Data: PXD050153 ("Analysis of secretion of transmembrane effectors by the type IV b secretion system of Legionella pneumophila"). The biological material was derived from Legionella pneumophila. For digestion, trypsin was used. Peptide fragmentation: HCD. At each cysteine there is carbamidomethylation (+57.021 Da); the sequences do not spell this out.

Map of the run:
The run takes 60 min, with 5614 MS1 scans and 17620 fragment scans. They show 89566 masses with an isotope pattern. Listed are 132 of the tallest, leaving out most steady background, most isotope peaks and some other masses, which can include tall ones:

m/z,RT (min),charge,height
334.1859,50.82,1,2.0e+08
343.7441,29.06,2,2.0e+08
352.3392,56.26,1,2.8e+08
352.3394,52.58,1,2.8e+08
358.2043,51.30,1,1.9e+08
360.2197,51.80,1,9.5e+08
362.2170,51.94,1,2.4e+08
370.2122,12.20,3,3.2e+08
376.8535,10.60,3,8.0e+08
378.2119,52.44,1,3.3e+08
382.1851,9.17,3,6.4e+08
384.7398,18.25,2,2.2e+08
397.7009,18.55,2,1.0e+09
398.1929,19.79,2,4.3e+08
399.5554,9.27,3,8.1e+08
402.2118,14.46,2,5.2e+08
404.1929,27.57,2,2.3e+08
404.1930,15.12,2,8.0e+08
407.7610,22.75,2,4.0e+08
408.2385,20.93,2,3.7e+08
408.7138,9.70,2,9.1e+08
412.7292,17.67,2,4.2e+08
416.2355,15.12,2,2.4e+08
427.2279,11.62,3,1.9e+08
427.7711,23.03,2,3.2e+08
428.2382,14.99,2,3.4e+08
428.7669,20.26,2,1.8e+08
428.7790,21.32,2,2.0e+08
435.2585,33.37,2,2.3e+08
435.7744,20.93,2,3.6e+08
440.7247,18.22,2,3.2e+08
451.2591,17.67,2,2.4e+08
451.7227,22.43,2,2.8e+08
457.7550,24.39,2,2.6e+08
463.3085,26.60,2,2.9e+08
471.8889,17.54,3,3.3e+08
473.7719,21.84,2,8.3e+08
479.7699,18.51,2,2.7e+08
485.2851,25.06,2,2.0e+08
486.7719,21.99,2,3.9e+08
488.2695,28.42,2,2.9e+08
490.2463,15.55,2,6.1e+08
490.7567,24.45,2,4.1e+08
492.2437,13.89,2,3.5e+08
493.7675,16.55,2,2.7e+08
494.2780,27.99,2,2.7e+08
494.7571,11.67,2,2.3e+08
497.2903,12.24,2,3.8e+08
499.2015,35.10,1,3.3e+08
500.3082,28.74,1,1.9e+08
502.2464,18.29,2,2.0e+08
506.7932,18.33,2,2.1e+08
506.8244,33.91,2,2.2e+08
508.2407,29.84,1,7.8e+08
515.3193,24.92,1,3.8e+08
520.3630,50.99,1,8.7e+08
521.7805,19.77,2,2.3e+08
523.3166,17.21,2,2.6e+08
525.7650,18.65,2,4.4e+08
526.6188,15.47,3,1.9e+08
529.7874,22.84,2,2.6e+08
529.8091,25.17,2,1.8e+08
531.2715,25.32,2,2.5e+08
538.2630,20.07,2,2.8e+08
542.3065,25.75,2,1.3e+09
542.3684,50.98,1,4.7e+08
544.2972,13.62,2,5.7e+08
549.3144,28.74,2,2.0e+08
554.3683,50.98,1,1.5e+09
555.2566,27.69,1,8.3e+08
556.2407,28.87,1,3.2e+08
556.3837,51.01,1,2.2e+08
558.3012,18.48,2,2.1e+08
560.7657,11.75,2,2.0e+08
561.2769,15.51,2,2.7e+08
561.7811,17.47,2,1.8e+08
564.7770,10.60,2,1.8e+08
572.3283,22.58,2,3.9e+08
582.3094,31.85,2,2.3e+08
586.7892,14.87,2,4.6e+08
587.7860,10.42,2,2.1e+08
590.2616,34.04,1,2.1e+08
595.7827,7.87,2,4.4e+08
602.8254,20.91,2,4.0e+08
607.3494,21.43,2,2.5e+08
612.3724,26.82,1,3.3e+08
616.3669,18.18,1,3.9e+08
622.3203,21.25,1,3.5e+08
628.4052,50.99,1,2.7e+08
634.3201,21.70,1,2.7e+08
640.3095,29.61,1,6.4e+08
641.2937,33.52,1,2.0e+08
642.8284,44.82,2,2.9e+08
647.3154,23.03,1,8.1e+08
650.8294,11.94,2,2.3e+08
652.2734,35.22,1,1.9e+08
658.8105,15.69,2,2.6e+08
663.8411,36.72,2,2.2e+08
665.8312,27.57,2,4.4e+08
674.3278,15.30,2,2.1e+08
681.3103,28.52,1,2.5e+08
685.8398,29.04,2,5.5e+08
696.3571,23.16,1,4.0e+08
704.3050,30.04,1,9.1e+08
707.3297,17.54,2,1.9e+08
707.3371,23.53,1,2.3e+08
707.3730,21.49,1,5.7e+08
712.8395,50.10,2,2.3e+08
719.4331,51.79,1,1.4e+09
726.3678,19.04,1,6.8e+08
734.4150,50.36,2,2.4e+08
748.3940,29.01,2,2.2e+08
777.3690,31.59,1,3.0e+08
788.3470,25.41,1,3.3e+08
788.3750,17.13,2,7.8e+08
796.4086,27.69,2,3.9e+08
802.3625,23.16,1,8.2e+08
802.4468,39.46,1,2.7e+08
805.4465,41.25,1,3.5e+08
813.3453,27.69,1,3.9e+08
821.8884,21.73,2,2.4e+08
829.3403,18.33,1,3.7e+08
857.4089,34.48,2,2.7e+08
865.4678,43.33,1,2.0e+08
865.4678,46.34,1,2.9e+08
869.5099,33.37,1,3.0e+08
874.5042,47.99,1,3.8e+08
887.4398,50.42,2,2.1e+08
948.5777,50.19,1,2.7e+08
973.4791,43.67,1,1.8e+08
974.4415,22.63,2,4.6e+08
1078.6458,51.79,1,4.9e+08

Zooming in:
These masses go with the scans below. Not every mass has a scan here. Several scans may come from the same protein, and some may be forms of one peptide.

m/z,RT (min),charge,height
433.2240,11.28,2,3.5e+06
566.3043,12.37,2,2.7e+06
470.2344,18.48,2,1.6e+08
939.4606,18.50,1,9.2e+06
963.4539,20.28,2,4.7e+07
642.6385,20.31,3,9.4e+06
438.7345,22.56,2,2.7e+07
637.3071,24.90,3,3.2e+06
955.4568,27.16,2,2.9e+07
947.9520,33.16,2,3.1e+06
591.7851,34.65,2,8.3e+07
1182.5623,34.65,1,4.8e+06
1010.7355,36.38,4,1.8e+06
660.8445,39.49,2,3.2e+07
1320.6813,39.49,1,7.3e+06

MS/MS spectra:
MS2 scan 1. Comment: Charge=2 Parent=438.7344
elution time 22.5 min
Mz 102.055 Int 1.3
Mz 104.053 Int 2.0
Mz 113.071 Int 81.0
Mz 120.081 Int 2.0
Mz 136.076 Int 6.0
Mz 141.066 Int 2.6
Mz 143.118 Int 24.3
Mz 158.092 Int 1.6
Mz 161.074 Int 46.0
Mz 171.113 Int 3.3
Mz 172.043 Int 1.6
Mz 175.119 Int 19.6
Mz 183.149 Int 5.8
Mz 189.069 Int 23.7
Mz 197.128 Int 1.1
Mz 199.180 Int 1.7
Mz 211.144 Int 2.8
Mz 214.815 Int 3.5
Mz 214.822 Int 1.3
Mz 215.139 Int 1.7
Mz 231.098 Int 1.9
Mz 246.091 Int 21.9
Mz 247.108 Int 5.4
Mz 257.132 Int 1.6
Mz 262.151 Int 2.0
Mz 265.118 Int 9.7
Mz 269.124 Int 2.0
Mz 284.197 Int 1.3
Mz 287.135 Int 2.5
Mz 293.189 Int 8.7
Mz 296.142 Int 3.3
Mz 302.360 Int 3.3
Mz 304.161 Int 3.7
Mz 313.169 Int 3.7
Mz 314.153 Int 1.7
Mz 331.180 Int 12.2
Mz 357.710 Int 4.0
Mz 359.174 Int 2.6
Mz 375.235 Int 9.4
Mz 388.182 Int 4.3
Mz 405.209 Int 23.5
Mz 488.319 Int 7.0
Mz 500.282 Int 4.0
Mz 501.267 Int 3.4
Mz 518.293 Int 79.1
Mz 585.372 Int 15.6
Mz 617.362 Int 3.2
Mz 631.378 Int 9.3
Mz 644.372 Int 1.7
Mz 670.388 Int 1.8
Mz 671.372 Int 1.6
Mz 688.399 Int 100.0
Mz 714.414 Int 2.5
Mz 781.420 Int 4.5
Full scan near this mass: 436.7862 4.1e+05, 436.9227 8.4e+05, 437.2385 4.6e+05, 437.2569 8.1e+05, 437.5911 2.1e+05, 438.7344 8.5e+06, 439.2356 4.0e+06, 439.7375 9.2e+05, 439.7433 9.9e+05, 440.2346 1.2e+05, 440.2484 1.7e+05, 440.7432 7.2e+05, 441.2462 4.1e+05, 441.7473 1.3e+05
Fragment ions:
| m/z | ion |
|---|---|
| 102.06 | E immonium |
| 104.05 | M immonium |
| 143.12 | internal-GI-CO |
| 158.09 | y1-NH3 |
| 161.07 | a2 |
| 171.11 | internal-GI |
| 175.12 | y1 |
| 189.07 | b2 |
| 197.13 | internal-LT-H2O |
| 215.14 | internal-LT |
| 231.10 | internal-TE |
| 246.09 | b3 |
| 284.20 | internal-GIL |
| 287.14 | y2-NH3 |
| 304.16 | y2 |
| 331.18 | a4 |
| 359.17 | b4 |
| 388.18 | y3-NH3 |
| 405.21 | y3 |
| 500.28 | y4-H2O |
| 501.27 | y4-NH3 |
| 518.29 | y4 |
| 631.38 | y5 |
| 670.39 | y6-H2O |
| 671.37 | y6-NH3 |
| 688.40 | y6 |
Best candidate: GMGILTER (prob. 0.99)
From: DUF945 domain-containing protein (JBJ86_08235, A0AAN5T1A0)

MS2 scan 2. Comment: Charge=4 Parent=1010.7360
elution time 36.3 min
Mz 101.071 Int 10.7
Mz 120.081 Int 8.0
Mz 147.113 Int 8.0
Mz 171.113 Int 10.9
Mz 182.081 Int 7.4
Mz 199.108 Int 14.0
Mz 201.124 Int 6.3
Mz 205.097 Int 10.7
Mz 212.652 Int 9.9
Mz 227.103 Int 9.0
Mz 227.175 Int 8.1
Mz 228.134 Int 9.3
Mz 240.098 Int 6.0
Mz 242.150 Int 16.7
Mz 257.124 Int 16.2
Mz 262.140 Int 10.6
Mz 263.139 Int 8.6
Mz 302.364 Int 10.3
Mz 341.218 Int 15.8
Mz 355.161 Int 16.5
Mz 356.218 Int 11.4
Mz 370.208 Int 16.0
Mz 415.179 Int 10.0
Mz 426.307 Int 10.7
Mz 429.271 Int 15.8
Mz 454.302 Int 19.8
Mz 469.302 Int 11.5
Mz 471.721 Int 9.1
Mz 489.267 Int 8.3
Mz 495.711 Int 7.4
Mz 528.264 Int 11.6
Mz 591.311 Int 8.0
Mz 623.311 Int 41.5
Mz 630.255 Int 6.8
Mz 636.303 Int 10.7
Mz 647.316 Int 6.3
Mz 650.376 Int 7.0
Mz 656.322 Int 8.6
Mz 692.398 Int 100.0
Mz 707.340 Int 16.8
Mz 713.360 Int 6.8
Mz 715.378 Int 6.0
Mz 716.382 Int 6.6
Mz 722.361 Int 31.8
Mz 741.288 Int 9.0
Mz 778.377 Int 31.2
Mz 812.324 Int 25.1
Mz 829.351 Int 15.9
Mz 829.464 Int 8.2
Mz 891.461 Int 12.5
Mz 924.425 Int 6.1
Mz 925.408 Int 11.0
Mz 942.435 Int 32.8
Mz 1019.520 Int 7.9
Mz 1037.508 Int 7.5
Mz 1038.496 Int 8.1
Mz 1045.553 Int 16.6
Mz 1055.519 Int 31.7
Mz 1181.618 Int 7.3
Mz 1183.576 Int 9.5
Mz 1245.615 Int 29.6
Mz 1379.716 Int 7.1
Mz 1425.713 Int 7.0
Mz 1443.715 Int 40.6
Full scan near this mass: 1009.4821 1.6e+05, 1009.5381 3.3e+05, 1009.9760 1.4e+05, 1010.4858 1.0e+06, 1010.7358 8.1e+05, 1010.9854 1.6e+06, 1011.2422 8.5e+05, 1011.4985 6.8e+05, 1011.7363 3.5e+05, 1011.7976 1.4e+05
Fragment ions: none made
Best candidate: no reliable match

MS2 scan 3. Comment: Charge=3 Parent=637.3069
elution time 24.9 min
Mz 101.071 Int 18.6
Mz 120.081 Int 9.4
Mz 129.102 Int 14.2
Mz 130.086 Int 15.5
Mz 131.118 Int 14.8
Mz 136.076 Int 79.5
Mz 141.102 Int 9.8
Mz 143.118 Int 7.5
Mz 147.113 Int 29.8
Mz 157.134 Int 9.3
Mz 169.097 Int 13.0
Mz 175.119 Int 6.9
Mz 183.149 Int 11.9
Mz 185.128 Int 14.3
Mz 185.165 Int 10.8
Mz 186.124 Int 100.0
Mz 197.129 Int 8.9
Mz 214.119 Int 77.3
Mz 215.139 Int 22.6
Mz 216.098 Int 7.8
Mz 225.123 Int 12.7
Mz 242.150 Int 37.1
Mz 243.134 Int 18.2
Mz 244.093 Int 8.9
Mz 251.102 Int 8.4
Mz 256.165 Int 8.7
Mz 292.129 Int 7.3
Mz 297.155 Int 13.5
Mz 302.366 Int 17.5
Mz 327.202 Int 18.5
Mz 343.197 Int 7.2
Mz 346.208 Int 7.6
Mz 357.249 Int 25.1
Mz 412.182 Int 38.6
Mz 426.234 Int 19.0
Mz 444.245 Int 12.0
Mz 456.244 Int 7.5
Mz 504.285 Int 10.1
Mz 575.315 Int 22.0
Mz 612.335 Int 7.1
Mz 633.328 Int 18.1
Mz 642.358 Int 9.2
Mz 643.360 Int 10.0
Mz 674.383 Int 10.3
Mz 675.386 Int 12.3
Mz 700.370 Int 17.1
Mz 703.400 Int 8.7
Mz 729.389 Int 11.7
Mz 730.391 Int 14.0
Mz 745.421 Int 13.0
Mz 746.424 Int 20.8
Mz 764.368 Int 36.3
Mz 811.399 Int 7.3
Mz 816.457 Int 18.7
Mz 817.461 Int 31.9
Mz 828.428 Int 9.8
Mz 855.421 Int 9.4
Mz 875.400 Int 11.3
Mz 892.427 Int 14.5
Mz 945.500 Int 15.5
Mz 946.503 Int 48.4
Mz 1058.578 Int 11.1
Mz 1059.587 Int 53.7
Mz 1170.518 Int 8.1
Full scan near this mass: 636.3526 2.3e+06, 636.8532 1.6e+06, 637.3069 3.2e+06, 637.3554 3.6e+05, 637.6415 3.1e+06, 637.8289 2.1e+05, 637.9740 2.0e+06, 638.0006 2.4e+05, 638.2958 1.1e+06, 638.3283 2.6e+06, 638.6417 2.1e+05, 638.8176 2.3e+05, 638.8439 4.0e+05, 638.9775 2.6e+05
Fragment ions:
| m/z | ion |
|---|---|
| 101.07 | Q immonium |
| 129.10 | y1-H2O |
| 130.09 | y1-NH3 |
| 136.08 | Y immonium |
| 147.11 | y1 |
| 225.12 | b2-NH3 |
| 242.15 | b2 |
| 297.16 | internal-PAQ |
| 343.20 | b3 |
| 357.25 | y3 |
| 412.18 | internal-PAQD |
| 426.23 | b4-H2O |
| 444.25 | b4 |
| 504.29 | y4 |
| 612.34 | b6 |
| 633.33 | y5 |
| 700.37 | y6-CH4SO |
| 764.37 | y6 |
| 828.43 | y7-CH4SO |
| 855.42 | b8 |
| 875.40 | y7-NH3 |
| 892.43 | y7 |
| 1170.52 | y9 |
Best candidate: LQTTPAQDYQMEM[Oxidation]PIK (prob. 0.99)
From: DUF945 domain-containing protein (JBJ86_08235, A0AAN5T1A0)
Likely interfering peptide: NVIEAAVTQAQK/2 at m/z 636.35, with b2 214.12, b3 327.20, y3 346.21, b4 456.24, y5 575.32, y6 674.38, y7 745.42, y8 816.46, y9 945.50, y10 1058.58

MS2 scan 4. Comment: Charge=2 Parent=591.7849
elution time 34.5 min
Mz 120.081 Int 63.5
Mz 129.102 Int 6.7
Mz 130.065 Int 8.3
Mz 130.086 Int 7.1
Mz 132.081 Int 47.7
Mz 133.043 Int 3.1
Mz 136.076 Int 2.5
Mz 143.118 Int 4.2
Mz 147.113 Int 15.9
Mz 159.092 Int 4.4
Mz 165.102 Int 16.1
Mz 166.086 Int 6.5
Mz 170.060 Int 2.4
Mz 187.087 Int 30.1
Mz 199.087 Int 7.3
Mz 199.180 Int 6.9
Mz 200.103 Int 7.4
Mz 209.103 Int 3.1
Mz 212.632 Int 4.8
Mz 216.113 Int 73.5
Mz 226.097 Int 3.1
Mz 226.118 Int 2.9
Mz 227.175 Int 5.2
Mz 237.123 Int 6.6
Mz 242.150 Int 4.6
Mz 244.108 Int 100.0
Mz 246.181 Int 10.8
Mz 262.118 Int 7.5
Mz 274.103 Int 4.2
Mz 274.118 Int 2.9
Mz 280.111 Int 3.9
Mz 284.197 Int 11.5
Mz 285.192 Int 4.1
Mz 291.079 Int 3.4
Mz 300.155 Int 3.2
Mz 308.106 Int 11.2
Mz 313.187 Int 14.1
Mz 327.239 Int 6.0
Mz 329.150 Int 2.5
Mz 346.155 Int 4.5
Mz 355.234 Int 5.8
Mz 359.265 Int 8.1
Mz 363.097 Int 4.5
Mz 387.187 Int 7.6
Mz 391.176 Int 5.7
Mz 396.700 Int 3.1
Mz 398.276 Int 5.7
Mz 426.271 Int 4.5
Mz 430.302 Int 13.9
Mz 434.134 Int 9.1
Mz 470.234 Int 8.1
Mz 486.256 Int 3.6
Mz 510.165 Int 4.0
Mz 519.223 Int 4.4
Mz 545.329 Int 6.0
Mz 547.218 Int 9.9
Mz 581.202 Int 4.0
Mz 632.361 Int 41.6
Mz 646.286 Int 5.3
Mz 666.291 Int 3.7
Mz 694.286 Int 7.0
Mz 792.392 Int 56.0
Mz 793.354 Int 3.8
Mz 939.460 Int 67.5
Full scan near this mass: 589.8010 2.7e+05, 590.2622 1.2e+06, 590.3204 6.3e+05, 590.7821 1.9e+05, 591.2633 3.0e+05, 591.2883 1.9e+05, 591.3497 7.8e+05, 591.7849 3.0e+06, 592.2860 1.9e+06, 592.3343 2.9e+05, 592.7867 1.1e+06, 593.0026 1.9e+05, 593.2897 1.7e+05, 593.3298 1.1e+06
Fragment ions:
| m/z | ion |
|---|---|
| 120.08 | F immonium |
| 129.10 | y1-H2O |
| 130.09 | y1-NH3 |
| 133.04 | C(cam) immonium |
| 147.11 | y1 |
| 159.09 | W immonium |
| 216.11 | a2 |
| 226.10 | b2-H2O |
| 244.11 | b2 |
| 246.18 | y2 |
| 274.10 | internal-SDA |
| 280.11 | internal-FC-CO |
| 284.20 | internal-ALV |
| 300.16 | internal-DAL |
| 308.11 | internal-FC |
| 359.27 | y3 |
| 363.10 | internal-CSD |
| 387.19 | internal-SDAL |
| 391.18 | b3 |
| 396.70 | y7++ |
| 430.30 | y4 |
| 434.13 | internal-CSDA |
| 470.23 | y8++ |
| 510.17 | internal-FCSD |
| 545.33 | y5 |
| 632.36 | y6 |
| 792.39 | y7 |
| 939.46 | y8 |
Best candidate: GWFCSDALVK (prob. 0.99)
From: DUF945 domain-containing protein (JBJ86_08235, A0AAN5T1A0)

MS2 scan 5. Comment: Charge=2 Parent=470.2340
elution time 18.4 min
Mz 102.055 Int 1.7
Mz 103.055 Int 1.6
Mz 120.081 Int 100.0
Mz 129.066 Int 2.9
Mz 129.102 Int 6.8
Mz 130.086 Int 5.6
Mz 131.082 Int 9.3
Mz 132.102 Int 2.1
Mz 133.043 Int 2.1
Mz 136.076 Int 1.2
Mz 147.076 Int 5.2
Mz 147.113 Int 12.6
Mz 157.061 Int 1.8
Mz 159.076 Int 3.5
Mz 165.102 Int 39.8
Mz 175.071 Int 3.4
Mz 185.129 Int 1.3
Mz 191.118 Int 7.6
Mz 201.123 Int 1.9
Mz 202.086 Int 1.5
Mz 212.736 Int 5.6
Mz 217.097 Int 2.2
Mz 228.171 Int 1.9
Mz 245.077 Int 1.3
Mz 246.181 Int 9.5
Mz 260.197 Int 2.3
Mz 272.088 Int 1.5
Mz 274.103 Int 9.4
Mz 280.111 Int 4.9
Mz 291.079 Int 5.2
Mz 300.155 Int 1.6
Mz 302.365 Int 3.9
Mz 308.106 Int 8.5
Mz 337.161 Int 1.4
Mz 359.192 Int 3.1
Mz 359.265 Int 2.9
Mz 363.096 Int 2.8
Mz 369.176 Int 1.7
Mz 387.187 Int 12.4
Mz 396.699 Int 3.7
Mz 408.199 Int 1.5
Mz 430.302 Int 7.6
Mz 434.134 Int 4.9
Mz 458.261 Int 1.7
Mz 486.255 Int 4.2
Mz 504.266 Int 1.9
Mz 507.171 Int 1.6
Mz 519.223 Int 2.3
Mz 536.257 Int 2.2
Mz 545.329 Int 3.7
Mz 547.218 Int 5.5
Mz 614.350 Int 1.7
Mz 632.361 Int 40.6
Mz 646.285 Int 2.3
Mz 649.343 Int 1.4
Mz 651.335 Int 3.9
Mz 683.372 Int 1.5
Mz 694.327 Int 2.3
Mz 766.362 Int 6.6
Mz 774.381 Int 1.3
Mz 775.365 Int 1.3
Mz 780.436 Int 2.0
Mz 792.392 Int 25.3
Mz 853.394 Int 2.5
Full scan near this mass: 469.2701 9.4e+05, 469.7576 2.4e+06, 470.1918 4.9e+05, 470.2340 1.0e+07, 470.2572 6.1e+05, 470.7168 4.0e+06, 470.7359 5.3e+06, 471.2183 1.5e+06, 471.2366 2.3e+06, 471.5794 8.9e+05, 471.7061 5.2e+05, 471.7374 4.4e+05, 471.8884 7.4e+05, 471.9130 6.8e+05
Compared with scan 4, the neutral mass is about 243.10 Da lighter. Shared peaks include that scan's y1, y2, y3, y4, y5, y6, y7 and y7++.
Fragment ions:
| m/z | ion |
|---|---|
| 120.08 | F immonium |
| 129.10 | y1-H2O |
| 130.09 | y1-NH3 |
| 133.04 | C(cam) immonium |
| 147.11 | y1 |
| 185.13 | internal-AL |
| 228.17 | y2-H2O |
| 246.18 | y2 |
| 274.10 | internal-SDA |
| 280.11 | a2 |
| 300.16 | internal-DAL |
| 308.11 | b2 |
| 359.27 | y3 |
| 363.10 | internal-CSD |
| 387.19 | internal-SDAL |
| 396.70 | y7++ |
| 430.30 | y4 |
| 434.13 | internal-CSDA |
| 545.33 | y5 |
| 614.35 | y6-H2O |
| 632.36 | y6 |
| 774.38 | y7-H2O |
| 775.37 | y7-NH3 |
| 792.39 | y7 |
Best candidate: FCSDALVK (prob. 0.99)
From: DUF945 domain-containing protein (JBJ86_08235, A0AAN5T1A0)

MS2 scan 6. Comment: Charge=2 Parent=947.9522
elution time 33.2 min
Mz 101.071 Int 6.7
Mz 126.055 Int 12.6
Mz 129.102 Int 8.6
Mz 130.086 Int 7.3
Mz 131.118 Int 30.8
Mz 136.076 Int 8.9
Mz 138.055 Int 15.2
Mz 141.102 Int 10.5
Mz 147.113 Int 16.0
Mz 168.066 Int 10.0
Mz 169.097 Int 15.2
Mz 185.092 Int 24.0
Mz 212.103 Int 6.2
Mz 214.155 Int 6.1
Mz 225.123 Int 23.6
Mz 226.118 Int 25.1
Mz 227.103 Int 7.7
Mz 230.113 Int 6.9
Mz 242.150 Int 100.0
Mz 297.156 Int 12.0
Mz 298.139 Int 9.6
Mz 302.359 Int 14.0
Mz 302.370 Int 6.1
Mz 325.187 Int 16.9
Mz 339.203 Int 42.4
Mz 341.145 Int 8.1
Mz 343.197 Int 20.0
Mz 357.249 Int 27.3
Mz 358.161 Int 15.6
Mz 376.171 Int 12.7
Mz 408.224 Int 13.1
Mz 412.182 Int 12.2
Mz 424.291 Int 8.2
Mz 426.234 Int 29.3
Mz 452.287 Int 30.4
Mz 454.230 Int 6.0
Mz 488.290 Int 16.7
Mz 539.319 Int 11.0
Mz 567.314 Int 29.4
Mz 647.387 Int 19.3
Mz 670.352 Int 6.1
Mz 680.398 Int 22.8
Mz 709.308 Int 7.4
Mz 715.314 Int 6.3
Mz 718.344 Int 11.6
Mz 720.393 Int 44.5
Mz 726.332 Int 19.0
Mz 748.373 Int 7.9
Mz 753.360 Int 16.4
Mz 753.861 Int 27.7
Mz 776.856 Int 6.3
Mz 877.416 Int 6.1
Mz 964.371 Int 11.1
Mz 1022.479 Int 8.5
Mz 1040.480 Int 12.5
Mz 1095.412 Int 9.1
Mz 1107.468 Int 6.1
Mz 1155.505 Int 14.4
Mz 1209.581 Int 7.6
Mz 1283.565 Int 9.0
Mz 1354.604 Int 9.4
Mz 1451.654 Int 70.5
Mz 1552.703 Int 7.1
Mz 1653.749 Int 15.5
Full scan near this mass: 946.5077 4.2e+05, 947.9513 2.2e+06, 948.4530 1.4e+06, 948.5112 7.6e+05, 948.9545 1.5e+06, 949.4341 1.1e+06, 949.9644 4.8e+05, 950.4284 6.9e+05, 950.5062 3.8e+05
Fragment ions:
| m/z | ion |
|---|---|
| 101.07 | Q immonium |
| 129.10 | y1-H2O |
| 130.09 | y1-NH3 |
| 136.08 | Y immonium |
| 141.10 | internal-PA-CO |
| 147.11 | y1 |
| 169.10 | internal-PA |
| 212.10 | internal-QT-H2O |
| 214.16 | a2 |
| 225.12 | b2-NH3 |
| 230.11 | internal-QT |
| 242.15 | b2 |
| 297.16 | internal-PAQ |
| 325.19 | b3-H2O |
| 343.20 | b3 |
| 357.25 | y3 |
| 412.18 | internal-PAQD |
| 426.23 | b4-H2O |
| 488.29 | y4 |
| 726.33 | y12++ |
| 748.37 | y6 |
| 776.86 | y13++ |
| 877.42 | y7 |
| 1040.48 | y8 |
| 1155.51 | y9 |
| 1283.57 | y10 |
| 1354.60 | y11 |
| 1451.65 | y12 |
| 1552.70 | y13 |
| 1653.75 | y14 |
Best candidate: LQTTPAQDYEMEMPIK (prob. 0.99)
From: DUF945 domain-containing protein (JBJ86_08235, A0AAN5T1A0) (or a close relative)

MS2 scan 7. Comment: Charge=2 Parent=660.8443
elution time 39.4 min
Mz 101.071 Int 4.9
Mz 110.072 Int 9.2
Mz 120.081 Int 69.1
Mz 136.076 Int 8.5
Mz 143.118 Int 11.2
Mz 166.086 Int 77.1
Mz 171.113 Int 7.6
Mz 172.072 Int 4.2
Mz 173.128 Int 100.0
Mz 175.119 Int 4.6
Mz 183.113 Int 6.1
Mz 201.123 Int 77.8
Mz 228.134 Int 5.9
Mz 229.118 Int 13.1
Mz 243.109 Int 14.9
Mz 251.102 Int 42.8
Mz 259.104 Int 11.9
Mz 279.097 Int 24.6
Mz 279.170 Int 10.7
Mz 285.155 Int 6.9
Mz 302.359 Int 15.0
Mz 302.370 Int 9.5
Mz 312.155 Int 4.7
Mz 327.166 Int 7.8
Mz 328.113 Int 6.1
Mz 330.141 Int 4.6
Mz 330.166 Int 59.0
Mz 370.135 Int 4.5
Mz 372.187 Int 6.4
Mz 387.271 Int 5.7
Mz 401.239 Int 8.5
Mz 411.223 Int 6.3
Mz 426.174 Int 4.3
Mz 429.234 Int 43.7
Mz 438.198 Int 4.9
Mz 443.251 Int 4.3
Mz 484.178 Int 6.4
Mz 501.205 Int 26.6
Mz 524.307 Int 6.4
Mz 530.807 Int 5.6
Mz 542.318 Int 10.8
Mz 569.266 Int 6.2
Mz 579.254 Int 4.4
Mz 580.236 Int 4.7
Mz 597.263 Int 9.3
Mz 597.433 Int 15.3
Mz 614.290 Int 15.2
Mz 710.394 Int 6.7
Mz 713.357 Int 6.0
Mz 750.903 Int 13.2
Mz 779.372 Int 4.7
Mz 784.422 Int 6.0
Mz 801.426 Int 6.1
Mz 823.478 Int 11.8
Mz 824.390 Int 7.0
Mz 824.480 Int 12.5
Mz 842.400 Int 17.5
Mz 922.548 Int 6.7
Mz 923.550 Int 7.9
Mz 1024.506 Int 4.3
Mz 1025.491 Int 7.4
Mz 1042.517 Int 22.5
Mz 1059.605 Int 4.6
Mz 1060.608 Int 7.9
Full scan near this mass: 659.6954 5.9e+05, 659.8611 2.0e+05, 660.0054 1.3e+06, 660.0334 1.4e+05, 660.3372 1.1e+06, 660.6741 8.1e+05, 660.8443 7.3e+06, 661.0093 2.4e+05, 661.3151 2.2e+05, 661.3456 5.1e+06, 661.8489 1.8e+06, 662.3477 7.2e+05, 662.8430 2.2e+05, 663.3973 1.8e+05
Fragment ions:
| m/z | ion |
|---|---|
| 101.07 | Q immonium |
| 120.08 | F immonium |
| 143.12 | internal-GL-CO |
| 166.09 | y1 |
| 171.11 | internal-GL |
| 172.07 | internal-NG |
| 173.13 | a2 |
| 183.11 | b2-H2O |
| 201.12 | b2 |
| 228.13 | internal-IN |
| 229.12 | internal-VE |
| 243.11 | internal-NQ |
| 259.10 | internal-SNG |
| 279.17 | y2 |
| 285.16 | internal-NGL |
| 312.16 | b3-H2O |
| 330.14 | internal-NQS |
| 330.17 | b3 |
| 372.19 | internal-SNGL |
| 401.24 | a4 |
| 411.22 | b4-H2O |
| 429.23 | b4 |
| 524.31 | b5-H2O |
| 542.32 | b5 |
| 779.37 | y7 |
| 784.42 | b7 |
| 1024.51 | b10-H2O |
| 1025.49 | b10-NH3 |
| 1042.52 | b10 |
Best candidate: TVEVINQSNGLF (prob. 0.99)
From: DUF945 domain-containing protein (JBJ86_08235, A0AAN5T1A0)

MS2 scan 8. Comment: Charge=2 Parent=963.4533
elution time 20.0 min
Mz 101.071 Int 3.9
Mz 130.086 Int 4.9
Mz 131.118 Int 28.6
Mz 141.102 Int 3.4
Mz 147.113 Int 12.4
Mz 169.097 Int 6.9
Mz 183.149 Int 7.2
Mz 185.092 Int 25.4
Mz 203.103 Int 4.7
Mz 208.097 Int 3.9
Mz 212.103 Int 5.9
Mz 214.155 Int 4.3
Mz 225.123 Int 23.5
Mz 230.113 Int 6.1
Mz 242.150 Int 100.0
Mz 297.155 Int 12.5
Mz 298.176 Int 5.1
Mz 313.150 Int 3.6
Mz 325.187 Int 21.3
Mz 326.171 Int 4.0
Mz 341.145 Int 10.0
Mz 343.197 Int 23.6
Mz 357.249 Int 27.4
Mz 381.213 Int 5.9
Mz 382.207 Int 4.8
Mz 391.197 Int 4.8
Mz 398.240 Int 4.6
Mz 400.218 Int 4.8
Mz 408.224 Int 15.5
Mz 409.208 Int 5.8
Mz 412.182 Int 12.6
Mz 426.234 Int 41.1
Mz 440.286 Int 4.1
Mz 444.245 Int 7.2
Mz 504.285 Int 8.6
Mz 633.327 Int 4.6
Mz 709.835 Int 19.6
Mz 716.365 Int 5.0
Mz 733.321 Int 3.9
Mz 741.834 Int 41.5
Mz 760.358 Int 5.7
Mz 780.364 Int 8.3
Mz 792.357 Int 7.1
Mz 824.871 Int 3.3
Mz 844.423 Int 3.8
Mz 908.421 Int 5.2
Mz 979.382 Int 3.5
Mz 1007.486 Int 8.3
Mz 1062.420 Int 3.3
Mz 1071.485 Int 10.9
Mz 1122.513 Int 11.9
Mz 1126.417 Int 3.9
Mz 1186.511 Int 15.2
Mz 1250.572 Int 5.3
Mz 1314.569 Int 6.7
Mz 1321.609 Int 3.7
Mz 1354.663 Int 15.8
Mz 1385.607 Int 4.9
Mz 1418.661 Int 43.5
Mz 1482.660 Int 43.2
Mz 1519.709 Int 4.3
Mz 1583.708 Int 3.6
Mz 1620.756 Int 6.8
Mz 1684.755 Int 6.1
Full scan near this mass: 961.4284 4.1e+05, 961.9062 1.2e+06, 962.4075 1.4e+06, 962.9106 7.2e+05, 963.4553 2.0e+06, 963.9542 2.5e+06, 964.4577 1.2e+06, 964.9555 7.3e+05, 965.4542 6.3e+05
Compared with scan 3, the neutral mass is about 15.99 Da heavier. Recurring here: that scan's b2, b3, b4, y1, y3, y4 and y5. Shifted by that mass: scan 3's y6 to 780.36, y7 to 908.42, y9 to 1186.51.
Fragment ions:
| m/z | ion |
|---|---|
| 101.07 | Q immonium |
| 130.09 | y1-NH3 |
| 141.10 | internal-PA-CO |
| 147.11 | y1 |
| 169.10 | internal-PA |
| 185.09 | internal-TT-H2O |
| 203.10 | internal-TT |
| 212.10 | internal-QT-H2O |
| 214.16 | a2 |
| 225.12 | b2-NH3 |
| 230.11 | internal-QT |
| 242.15 | b2 |
| 297.16 | internal-PAQ |
| 325.19 | b3-H2O |
| 326.17 | b3-NH3 |
| 343.20 | b3 |
| 357.25 | y3 |
| 412.18 | internal-PAQD |
| 426.23 | b4-H2O |
| 440.29 | y4-CH4SO |
| 444.25 | b4 |
| 504.29 | y4 |
| 633.33 | y5 |
| 709.84 | y12-CH4SO++ |
| 716.37 | y6-CH4SO |
| 733.32 | y12-NH3++ |
| 741.83 | y12++ |
| 760.36 | y13-CH4SO++ |
| 780.36 | y6 |
| 792.36 | y13++ |
| 844.42 | y7-CH4SO |
| 908.42 | y7 |
| 1007.49 | y8-CH4SO |
| 1071.49 | y8 |
| 1122.51 | y9-CH4SO |
| 1186.51 | y9 |
| 1250.57 | y10-CH4SO |
| 1314.57 | y10 |
| 1321.61 | y11-CH4SO |
| 1385.61 | y11 |
| 1418.66 | y12-CH4SO |
| 1482.66 | y12 |
| 1519.71 | y13-CH4SO |
| 1583.71 | y13 |
| 1620.76 | y14-CH4SO |
| 1684.76 | y14 |
Best candidate: LQTTPAQDYQM[Oxidation]EM[Oxidation]PIK (prob. 0.99)
From: DUF945 domain-containing protein (JBJ86_08235, A0AAN5T1A0)

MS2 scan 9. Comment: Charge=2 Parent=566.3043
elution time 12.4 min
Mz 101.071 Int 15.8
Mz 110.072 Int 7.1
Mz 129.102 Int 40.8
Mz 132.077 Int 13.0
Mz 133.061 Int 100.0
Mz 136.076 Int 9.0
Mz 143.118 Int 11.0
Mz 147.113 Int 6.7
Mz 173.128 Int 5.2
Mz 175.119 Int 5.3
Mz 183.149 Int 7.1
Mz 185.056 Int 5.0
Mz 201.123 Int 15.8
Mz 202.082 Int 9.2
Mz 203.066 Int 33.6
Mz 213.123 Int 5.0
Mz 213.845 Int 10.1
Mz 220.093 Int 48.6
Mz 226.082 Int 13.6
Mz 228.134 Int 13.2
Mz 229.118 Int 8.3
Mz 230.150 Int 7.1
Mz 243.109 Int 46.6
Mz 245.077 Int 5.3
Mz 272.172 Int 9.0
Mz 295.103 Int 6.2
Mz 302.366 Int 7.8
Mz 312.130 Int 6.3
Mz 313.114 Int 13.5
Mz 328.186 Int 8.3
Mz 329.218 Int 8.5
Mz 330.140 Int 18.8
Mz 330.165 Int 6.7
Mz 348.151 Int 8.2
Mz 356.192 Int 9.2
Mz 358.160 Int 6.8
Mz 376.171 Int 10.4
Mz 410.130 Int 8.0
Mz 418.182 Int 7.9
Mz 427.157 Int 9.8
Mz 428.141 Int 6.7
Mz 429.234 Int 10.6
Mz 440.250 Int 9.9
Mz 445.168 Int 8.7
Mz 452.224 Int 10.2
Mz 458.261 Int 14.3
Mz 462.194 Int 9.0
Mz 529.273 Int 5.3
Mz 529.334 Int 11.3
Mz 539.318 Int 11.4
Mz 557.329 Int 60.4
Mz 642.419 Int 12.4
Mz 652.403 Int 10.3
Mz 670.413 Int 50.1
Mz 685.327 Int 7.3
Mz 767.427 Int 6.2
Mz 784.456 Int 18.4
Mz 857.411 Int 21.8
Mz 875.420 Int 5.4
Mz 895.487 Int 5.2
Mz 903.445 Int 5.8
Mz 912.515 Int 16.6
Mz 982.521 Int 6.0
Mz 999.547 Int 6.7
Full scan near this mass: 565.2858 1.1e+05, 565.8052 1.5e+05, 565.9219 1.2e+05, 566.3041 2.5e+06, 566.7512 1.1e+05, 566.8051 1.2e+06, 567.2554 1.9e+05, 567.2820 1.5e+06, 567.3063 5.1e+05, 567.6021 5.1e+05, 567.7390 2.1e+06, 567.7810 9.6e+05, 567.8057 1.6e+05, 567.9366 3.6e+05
Fragment ions:
| m/z | ion |
|---|---|
| 101.07 | Q immonium |
| 133.06 | y1 |
| 173.13 | internal-TV-CO |
| 201.12 | internal-TV |
| 202.08 | y2-H2O |
| 203.07 | y2-NH3 |
| 213.12 | b2-NH3 |
| 220.09 | y2 |
| 228.13 | internal-IN |
| 229.12 | internal-VE |
| 230.15 | b2 |
| 243.11 | internal-NQ |
| 328.19 | internal-VEV |
| 329.22 | b3 |
| 330.14 | y3-H2O |
| 330.17 | internal-TVE |
| 348.15 | y3 |
| 356.19 | internal-INQ |
| 429.23 | internal-TVEV |
| 440.25 | b4-H2O |
| 445.17 | y4-NH3 |
| 458.26 | b4 |
| 462.19 | y4 |
| 529.33 | a5 |
| 539.32 | b5-H2O |
| 557.33 | b5 |
| 642.42 | a6 |
| 652.40 | b6-H2O |
| 670.41 | b6 |
| 767.43 | b7-NH3 |
| 784.46 | b7 |
| 895.49 | b8-NH3 |
| 912.52 | b8 |
| 982.52 | b9-NH3 |
| 999.55 | b9 |
Best candidate: KTVEVINQSN (prob. 0.99)
From: DUF945 domain-containing protein (JBJ86_08235, A0AAN5T1A0)

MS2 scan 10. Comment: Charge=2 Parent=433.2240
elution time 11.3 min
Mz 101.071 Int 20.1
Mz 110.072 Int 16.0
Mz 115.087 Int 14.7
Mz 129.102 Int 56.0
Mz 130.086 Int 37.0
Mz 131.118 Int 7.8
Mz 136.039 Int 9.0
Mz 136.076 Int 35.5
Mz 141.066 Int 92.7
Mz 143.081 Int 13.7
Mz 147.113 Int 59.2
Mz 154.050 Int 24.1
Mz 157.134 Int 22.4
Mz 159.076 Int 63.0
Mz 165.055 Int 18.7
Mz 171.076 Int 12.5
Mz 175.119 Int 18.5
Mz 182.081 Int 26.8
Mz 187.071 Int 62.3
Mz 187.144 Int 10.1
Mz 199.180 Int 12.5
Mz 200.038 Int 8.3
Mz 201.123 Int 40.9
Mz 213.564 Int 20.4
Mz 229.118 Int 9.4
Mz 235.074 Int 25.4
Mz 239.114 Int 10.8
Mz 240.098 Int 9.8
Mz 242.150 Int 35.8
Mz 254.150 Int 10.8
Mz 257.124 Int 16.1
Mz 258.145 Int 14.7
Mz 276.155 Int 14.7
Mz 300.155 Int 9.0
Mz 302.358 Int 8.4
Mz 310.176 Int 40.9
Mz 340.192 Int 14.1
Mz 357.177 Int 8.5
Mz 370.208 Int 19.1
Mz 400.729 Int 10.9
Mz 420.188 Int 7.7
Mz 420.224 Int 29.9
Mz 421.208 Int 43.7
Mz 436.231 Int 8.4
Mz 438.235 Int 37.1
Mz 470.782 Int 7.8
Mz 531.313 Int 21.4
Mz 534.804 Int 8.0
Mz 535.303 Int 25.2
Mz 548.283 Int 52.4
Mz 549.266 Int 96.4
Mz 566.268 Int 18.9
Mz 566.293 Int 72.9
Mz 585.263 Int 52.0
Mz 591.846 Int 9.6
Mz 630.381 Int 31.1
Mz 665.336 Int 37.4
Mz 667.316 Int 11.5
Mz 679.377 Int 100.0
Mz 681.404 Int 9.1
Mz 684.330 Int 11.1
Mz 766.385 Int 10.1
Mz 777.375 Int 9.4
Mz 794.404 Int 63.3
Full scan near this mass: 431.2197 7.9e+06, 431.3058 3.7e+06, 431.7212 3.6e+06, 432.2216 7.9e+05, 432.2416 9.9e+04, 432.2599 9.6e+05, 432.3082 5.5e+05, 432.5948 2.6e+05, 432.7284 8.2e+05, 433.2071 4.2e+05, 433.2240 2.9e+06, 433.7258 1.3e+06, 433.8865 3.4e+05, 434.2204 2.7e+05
Fragment ions:
| m/z | ion |
|---|---|
| 101.07 | Q immonium |
| 129.10 | y1-H2O |
| 130.09 | y1-NH3 |
| 136.08 | Y immonium |
| 147.11 | y1 |
| 159.08 | a2 |
| 187.07 | b2 |
| 201.12 | internal-DI-CO |
| 229.12 | internal-DI |
| 242.15 | internal-IQ |
| 257.12 | internal-QQ |
| 300.16 | b3 |
| 310.18 | y2 |
| 340.19 | y5++ |
| 357.18 | internal-DIQ |
| 370.21 | internal-IQQ |
| 420.19 | internal-QQY |
| 420.22 | y3-H2O |
| 421.21 | y3-NH3 |
| 438.24 | y3 |
| 548.28 | y4-H2O |
| 549.27 | y4-NH3 |
| 566.29 | y4 |
| 679.38 | y5 |
| 777.38 | y6-NH3 |
| 794.40 | y6 |
Best candidate: ADIQQYK (prob. 0.99)
From: DUF945 domain-containing protein (JBJ86_08235, A0AAN5T1A0)

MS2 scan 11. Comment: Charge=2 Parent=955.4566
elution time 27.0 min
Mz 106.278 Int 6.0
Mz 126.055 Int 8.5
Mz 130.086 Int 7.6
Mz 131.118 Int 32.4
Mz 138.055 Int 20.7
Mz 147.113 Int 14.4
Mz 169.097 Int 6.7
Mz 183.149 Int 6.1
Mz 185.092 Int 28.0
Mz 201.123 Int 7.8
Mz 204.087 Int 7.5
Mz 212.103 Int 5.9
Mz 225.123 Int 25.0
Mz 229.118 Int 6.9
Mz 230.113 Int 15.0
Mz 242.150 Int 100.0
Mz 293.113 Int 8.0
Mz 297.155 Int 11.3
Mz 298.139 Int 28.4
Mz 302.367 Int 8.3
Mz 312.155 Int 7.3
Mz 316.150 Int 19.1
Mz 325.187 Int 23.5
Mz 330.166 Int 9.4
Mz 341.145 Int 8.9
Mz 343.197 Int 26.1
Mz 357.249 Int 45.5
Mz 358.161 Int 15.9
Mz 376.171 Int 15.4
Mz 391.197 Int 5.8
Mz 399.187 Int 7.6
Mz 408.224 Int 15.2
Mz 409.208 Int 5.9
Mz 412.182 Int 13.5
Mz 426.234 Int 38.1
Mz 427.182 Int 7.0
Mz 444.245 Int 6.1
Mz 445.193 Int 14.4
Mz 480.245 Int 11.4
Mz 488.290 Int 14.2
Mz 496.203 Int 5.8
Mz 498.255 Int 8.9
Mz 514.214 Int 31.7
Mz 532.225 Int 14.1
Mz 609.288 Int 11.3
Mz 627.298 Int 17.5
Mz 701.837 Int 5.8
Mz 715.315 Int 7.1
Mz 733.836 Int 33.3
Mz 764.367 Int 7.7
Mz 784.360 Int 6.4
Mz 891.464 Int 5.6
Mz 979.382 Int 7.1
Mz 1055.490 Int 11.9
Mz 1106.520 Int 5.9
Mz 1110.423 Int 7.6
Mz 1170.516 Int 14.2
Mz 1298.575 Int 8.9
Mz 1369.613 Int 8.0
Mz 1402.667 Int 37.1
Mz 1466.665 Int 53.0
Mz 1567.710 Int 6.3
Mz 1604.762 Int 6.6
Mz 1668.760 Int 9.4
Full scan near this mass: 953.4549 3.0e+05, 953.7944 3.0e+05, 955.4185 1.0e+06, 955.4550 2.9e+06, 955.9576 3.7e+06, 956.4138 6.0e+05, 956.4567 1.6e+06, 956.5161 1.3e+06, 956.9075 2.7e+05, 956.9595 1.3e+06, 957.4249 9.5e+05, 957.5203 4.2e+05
Same neutral mass as scan 3, at another charge, but 2 min later. A modification may sit on another residue here, which would move the fragments between the two sites. The peaks in common include that scan's b2, b3, b4, y1, y3, y6 and y9.
Fragment ions:
| m/z | ion |
|---|---|
| 130.09 | y1-NH3 |
| 147.11 | y1 |
| 169.10 | internal-PA |
| 212.10 | internal-QT-H2O |
| 225.12 | b2-NH3 |
| 230.11 | internal-QT |
| 242.15 | b2 |
| 297.16 | internal-PAQ |
| 325.19 | b3-H2O |
| 343.20 | b3 |
| 357.25 | y3 |
| 412.18 | internal-PAQD |
| 426.23 | b4-H2O |
| 444.25 | b4 |
| 488.29 | y4 |
| 701.84 | y12-CH4SO++ |
| 733.84 | y12++ |
| 764.37 | y6 |
| 784.36 | y13++ |
| 1055.49 | y8 |
| 1106.52 | y9-CH4SO |
| 1170.52 | y9 |
| 1298.58 | y10 |
| 1369.61 | y11 |
| 1402.67 | y12-CH4SO |
| 1466.67 | y12 |
| 1567.71 | y13 |
| 1604.76 | y14-CH4SO |
| 1668.76 | y14 |
Best candidate: LQTTPAQDYQM[Oxidation]EMPIK (prob. 0.98)
From: DUF945 domain-containing protein (JBJ86_08235, A0AAN5T1A0)

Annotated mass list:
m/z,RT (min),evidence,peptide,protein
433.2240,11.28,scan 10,ADIQQYK,DUF945 domain-containing protein (A0AAN5T1A0)
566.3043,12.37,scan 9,KTVEVINQSN,DUF945 domain-containing protein (A0AAN5T1A0)
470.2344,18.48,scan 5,FCSDALVK,DUF945 domain-containing protein (A0AAN5T1A0)
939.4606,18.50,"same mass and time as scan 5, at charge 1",FCSDALVK,DUF945 domain-containing protein (A0AAN5T1A0)
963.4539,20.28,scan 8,LQTTPAQDYQM[Oxidation]EM[Oxidation]PIK,DUF945 domain-containing protein (A0AAN5T1A0)
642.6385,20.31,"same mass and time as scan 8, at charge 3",LQTTPAQDYQM[Oxidation]EM[Oxidation]PIK,DUF945 domain-containing protein (A0AAN5T1A0)
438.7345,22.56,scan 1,GMGILTER,DUF945 domain-containing protein (A0AAN5T1A0)
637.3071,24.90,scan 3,LQTTPAQDYQMEM[Oxidation]PIK,DUF945 domain-containing protein (A0AAN5T1A0)
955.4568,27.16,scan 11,LQTTPAQDYQM[Oxidation]EMPIK,DUF945 domain-containing protein (A0AAN5T1A0)
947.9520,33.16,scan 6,LQTTPAQDYEMEMPIK,DUF945 domain-containing protein (A0AAN5T1A0) (or a close relative)
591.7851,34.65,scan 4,GWFCSDALVK,DUF945 domain-containing protein (A0AAN5T1A0)
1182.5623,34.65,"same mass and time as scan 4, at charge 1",GWFCSDALVK,DUF945 domain-containing protein (A0AAN5T1A0)
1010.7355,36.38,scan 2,not assigned,-
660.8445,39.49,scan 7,TVEVINQSNGLF,DUF945 domain-containing protein (A0AAN5T1A0)
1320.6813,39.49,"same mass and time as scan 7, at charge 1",TVEVINQSNGLF,DUF945 domain-containing protein (A0AAN5T1A0)

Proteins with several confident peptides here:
- Scans 1, 3, 4, 5, 6, 7, 8, 9, 10 and 11: 8 peptides of DUF945 domain-containing protein (JBJ86_08235, A0AAN5T1A0). These scans cover residues 30-37, 41-60, 62-71 and 88-103 of its 494 residues. 1 of the peptides could also come from a close relative.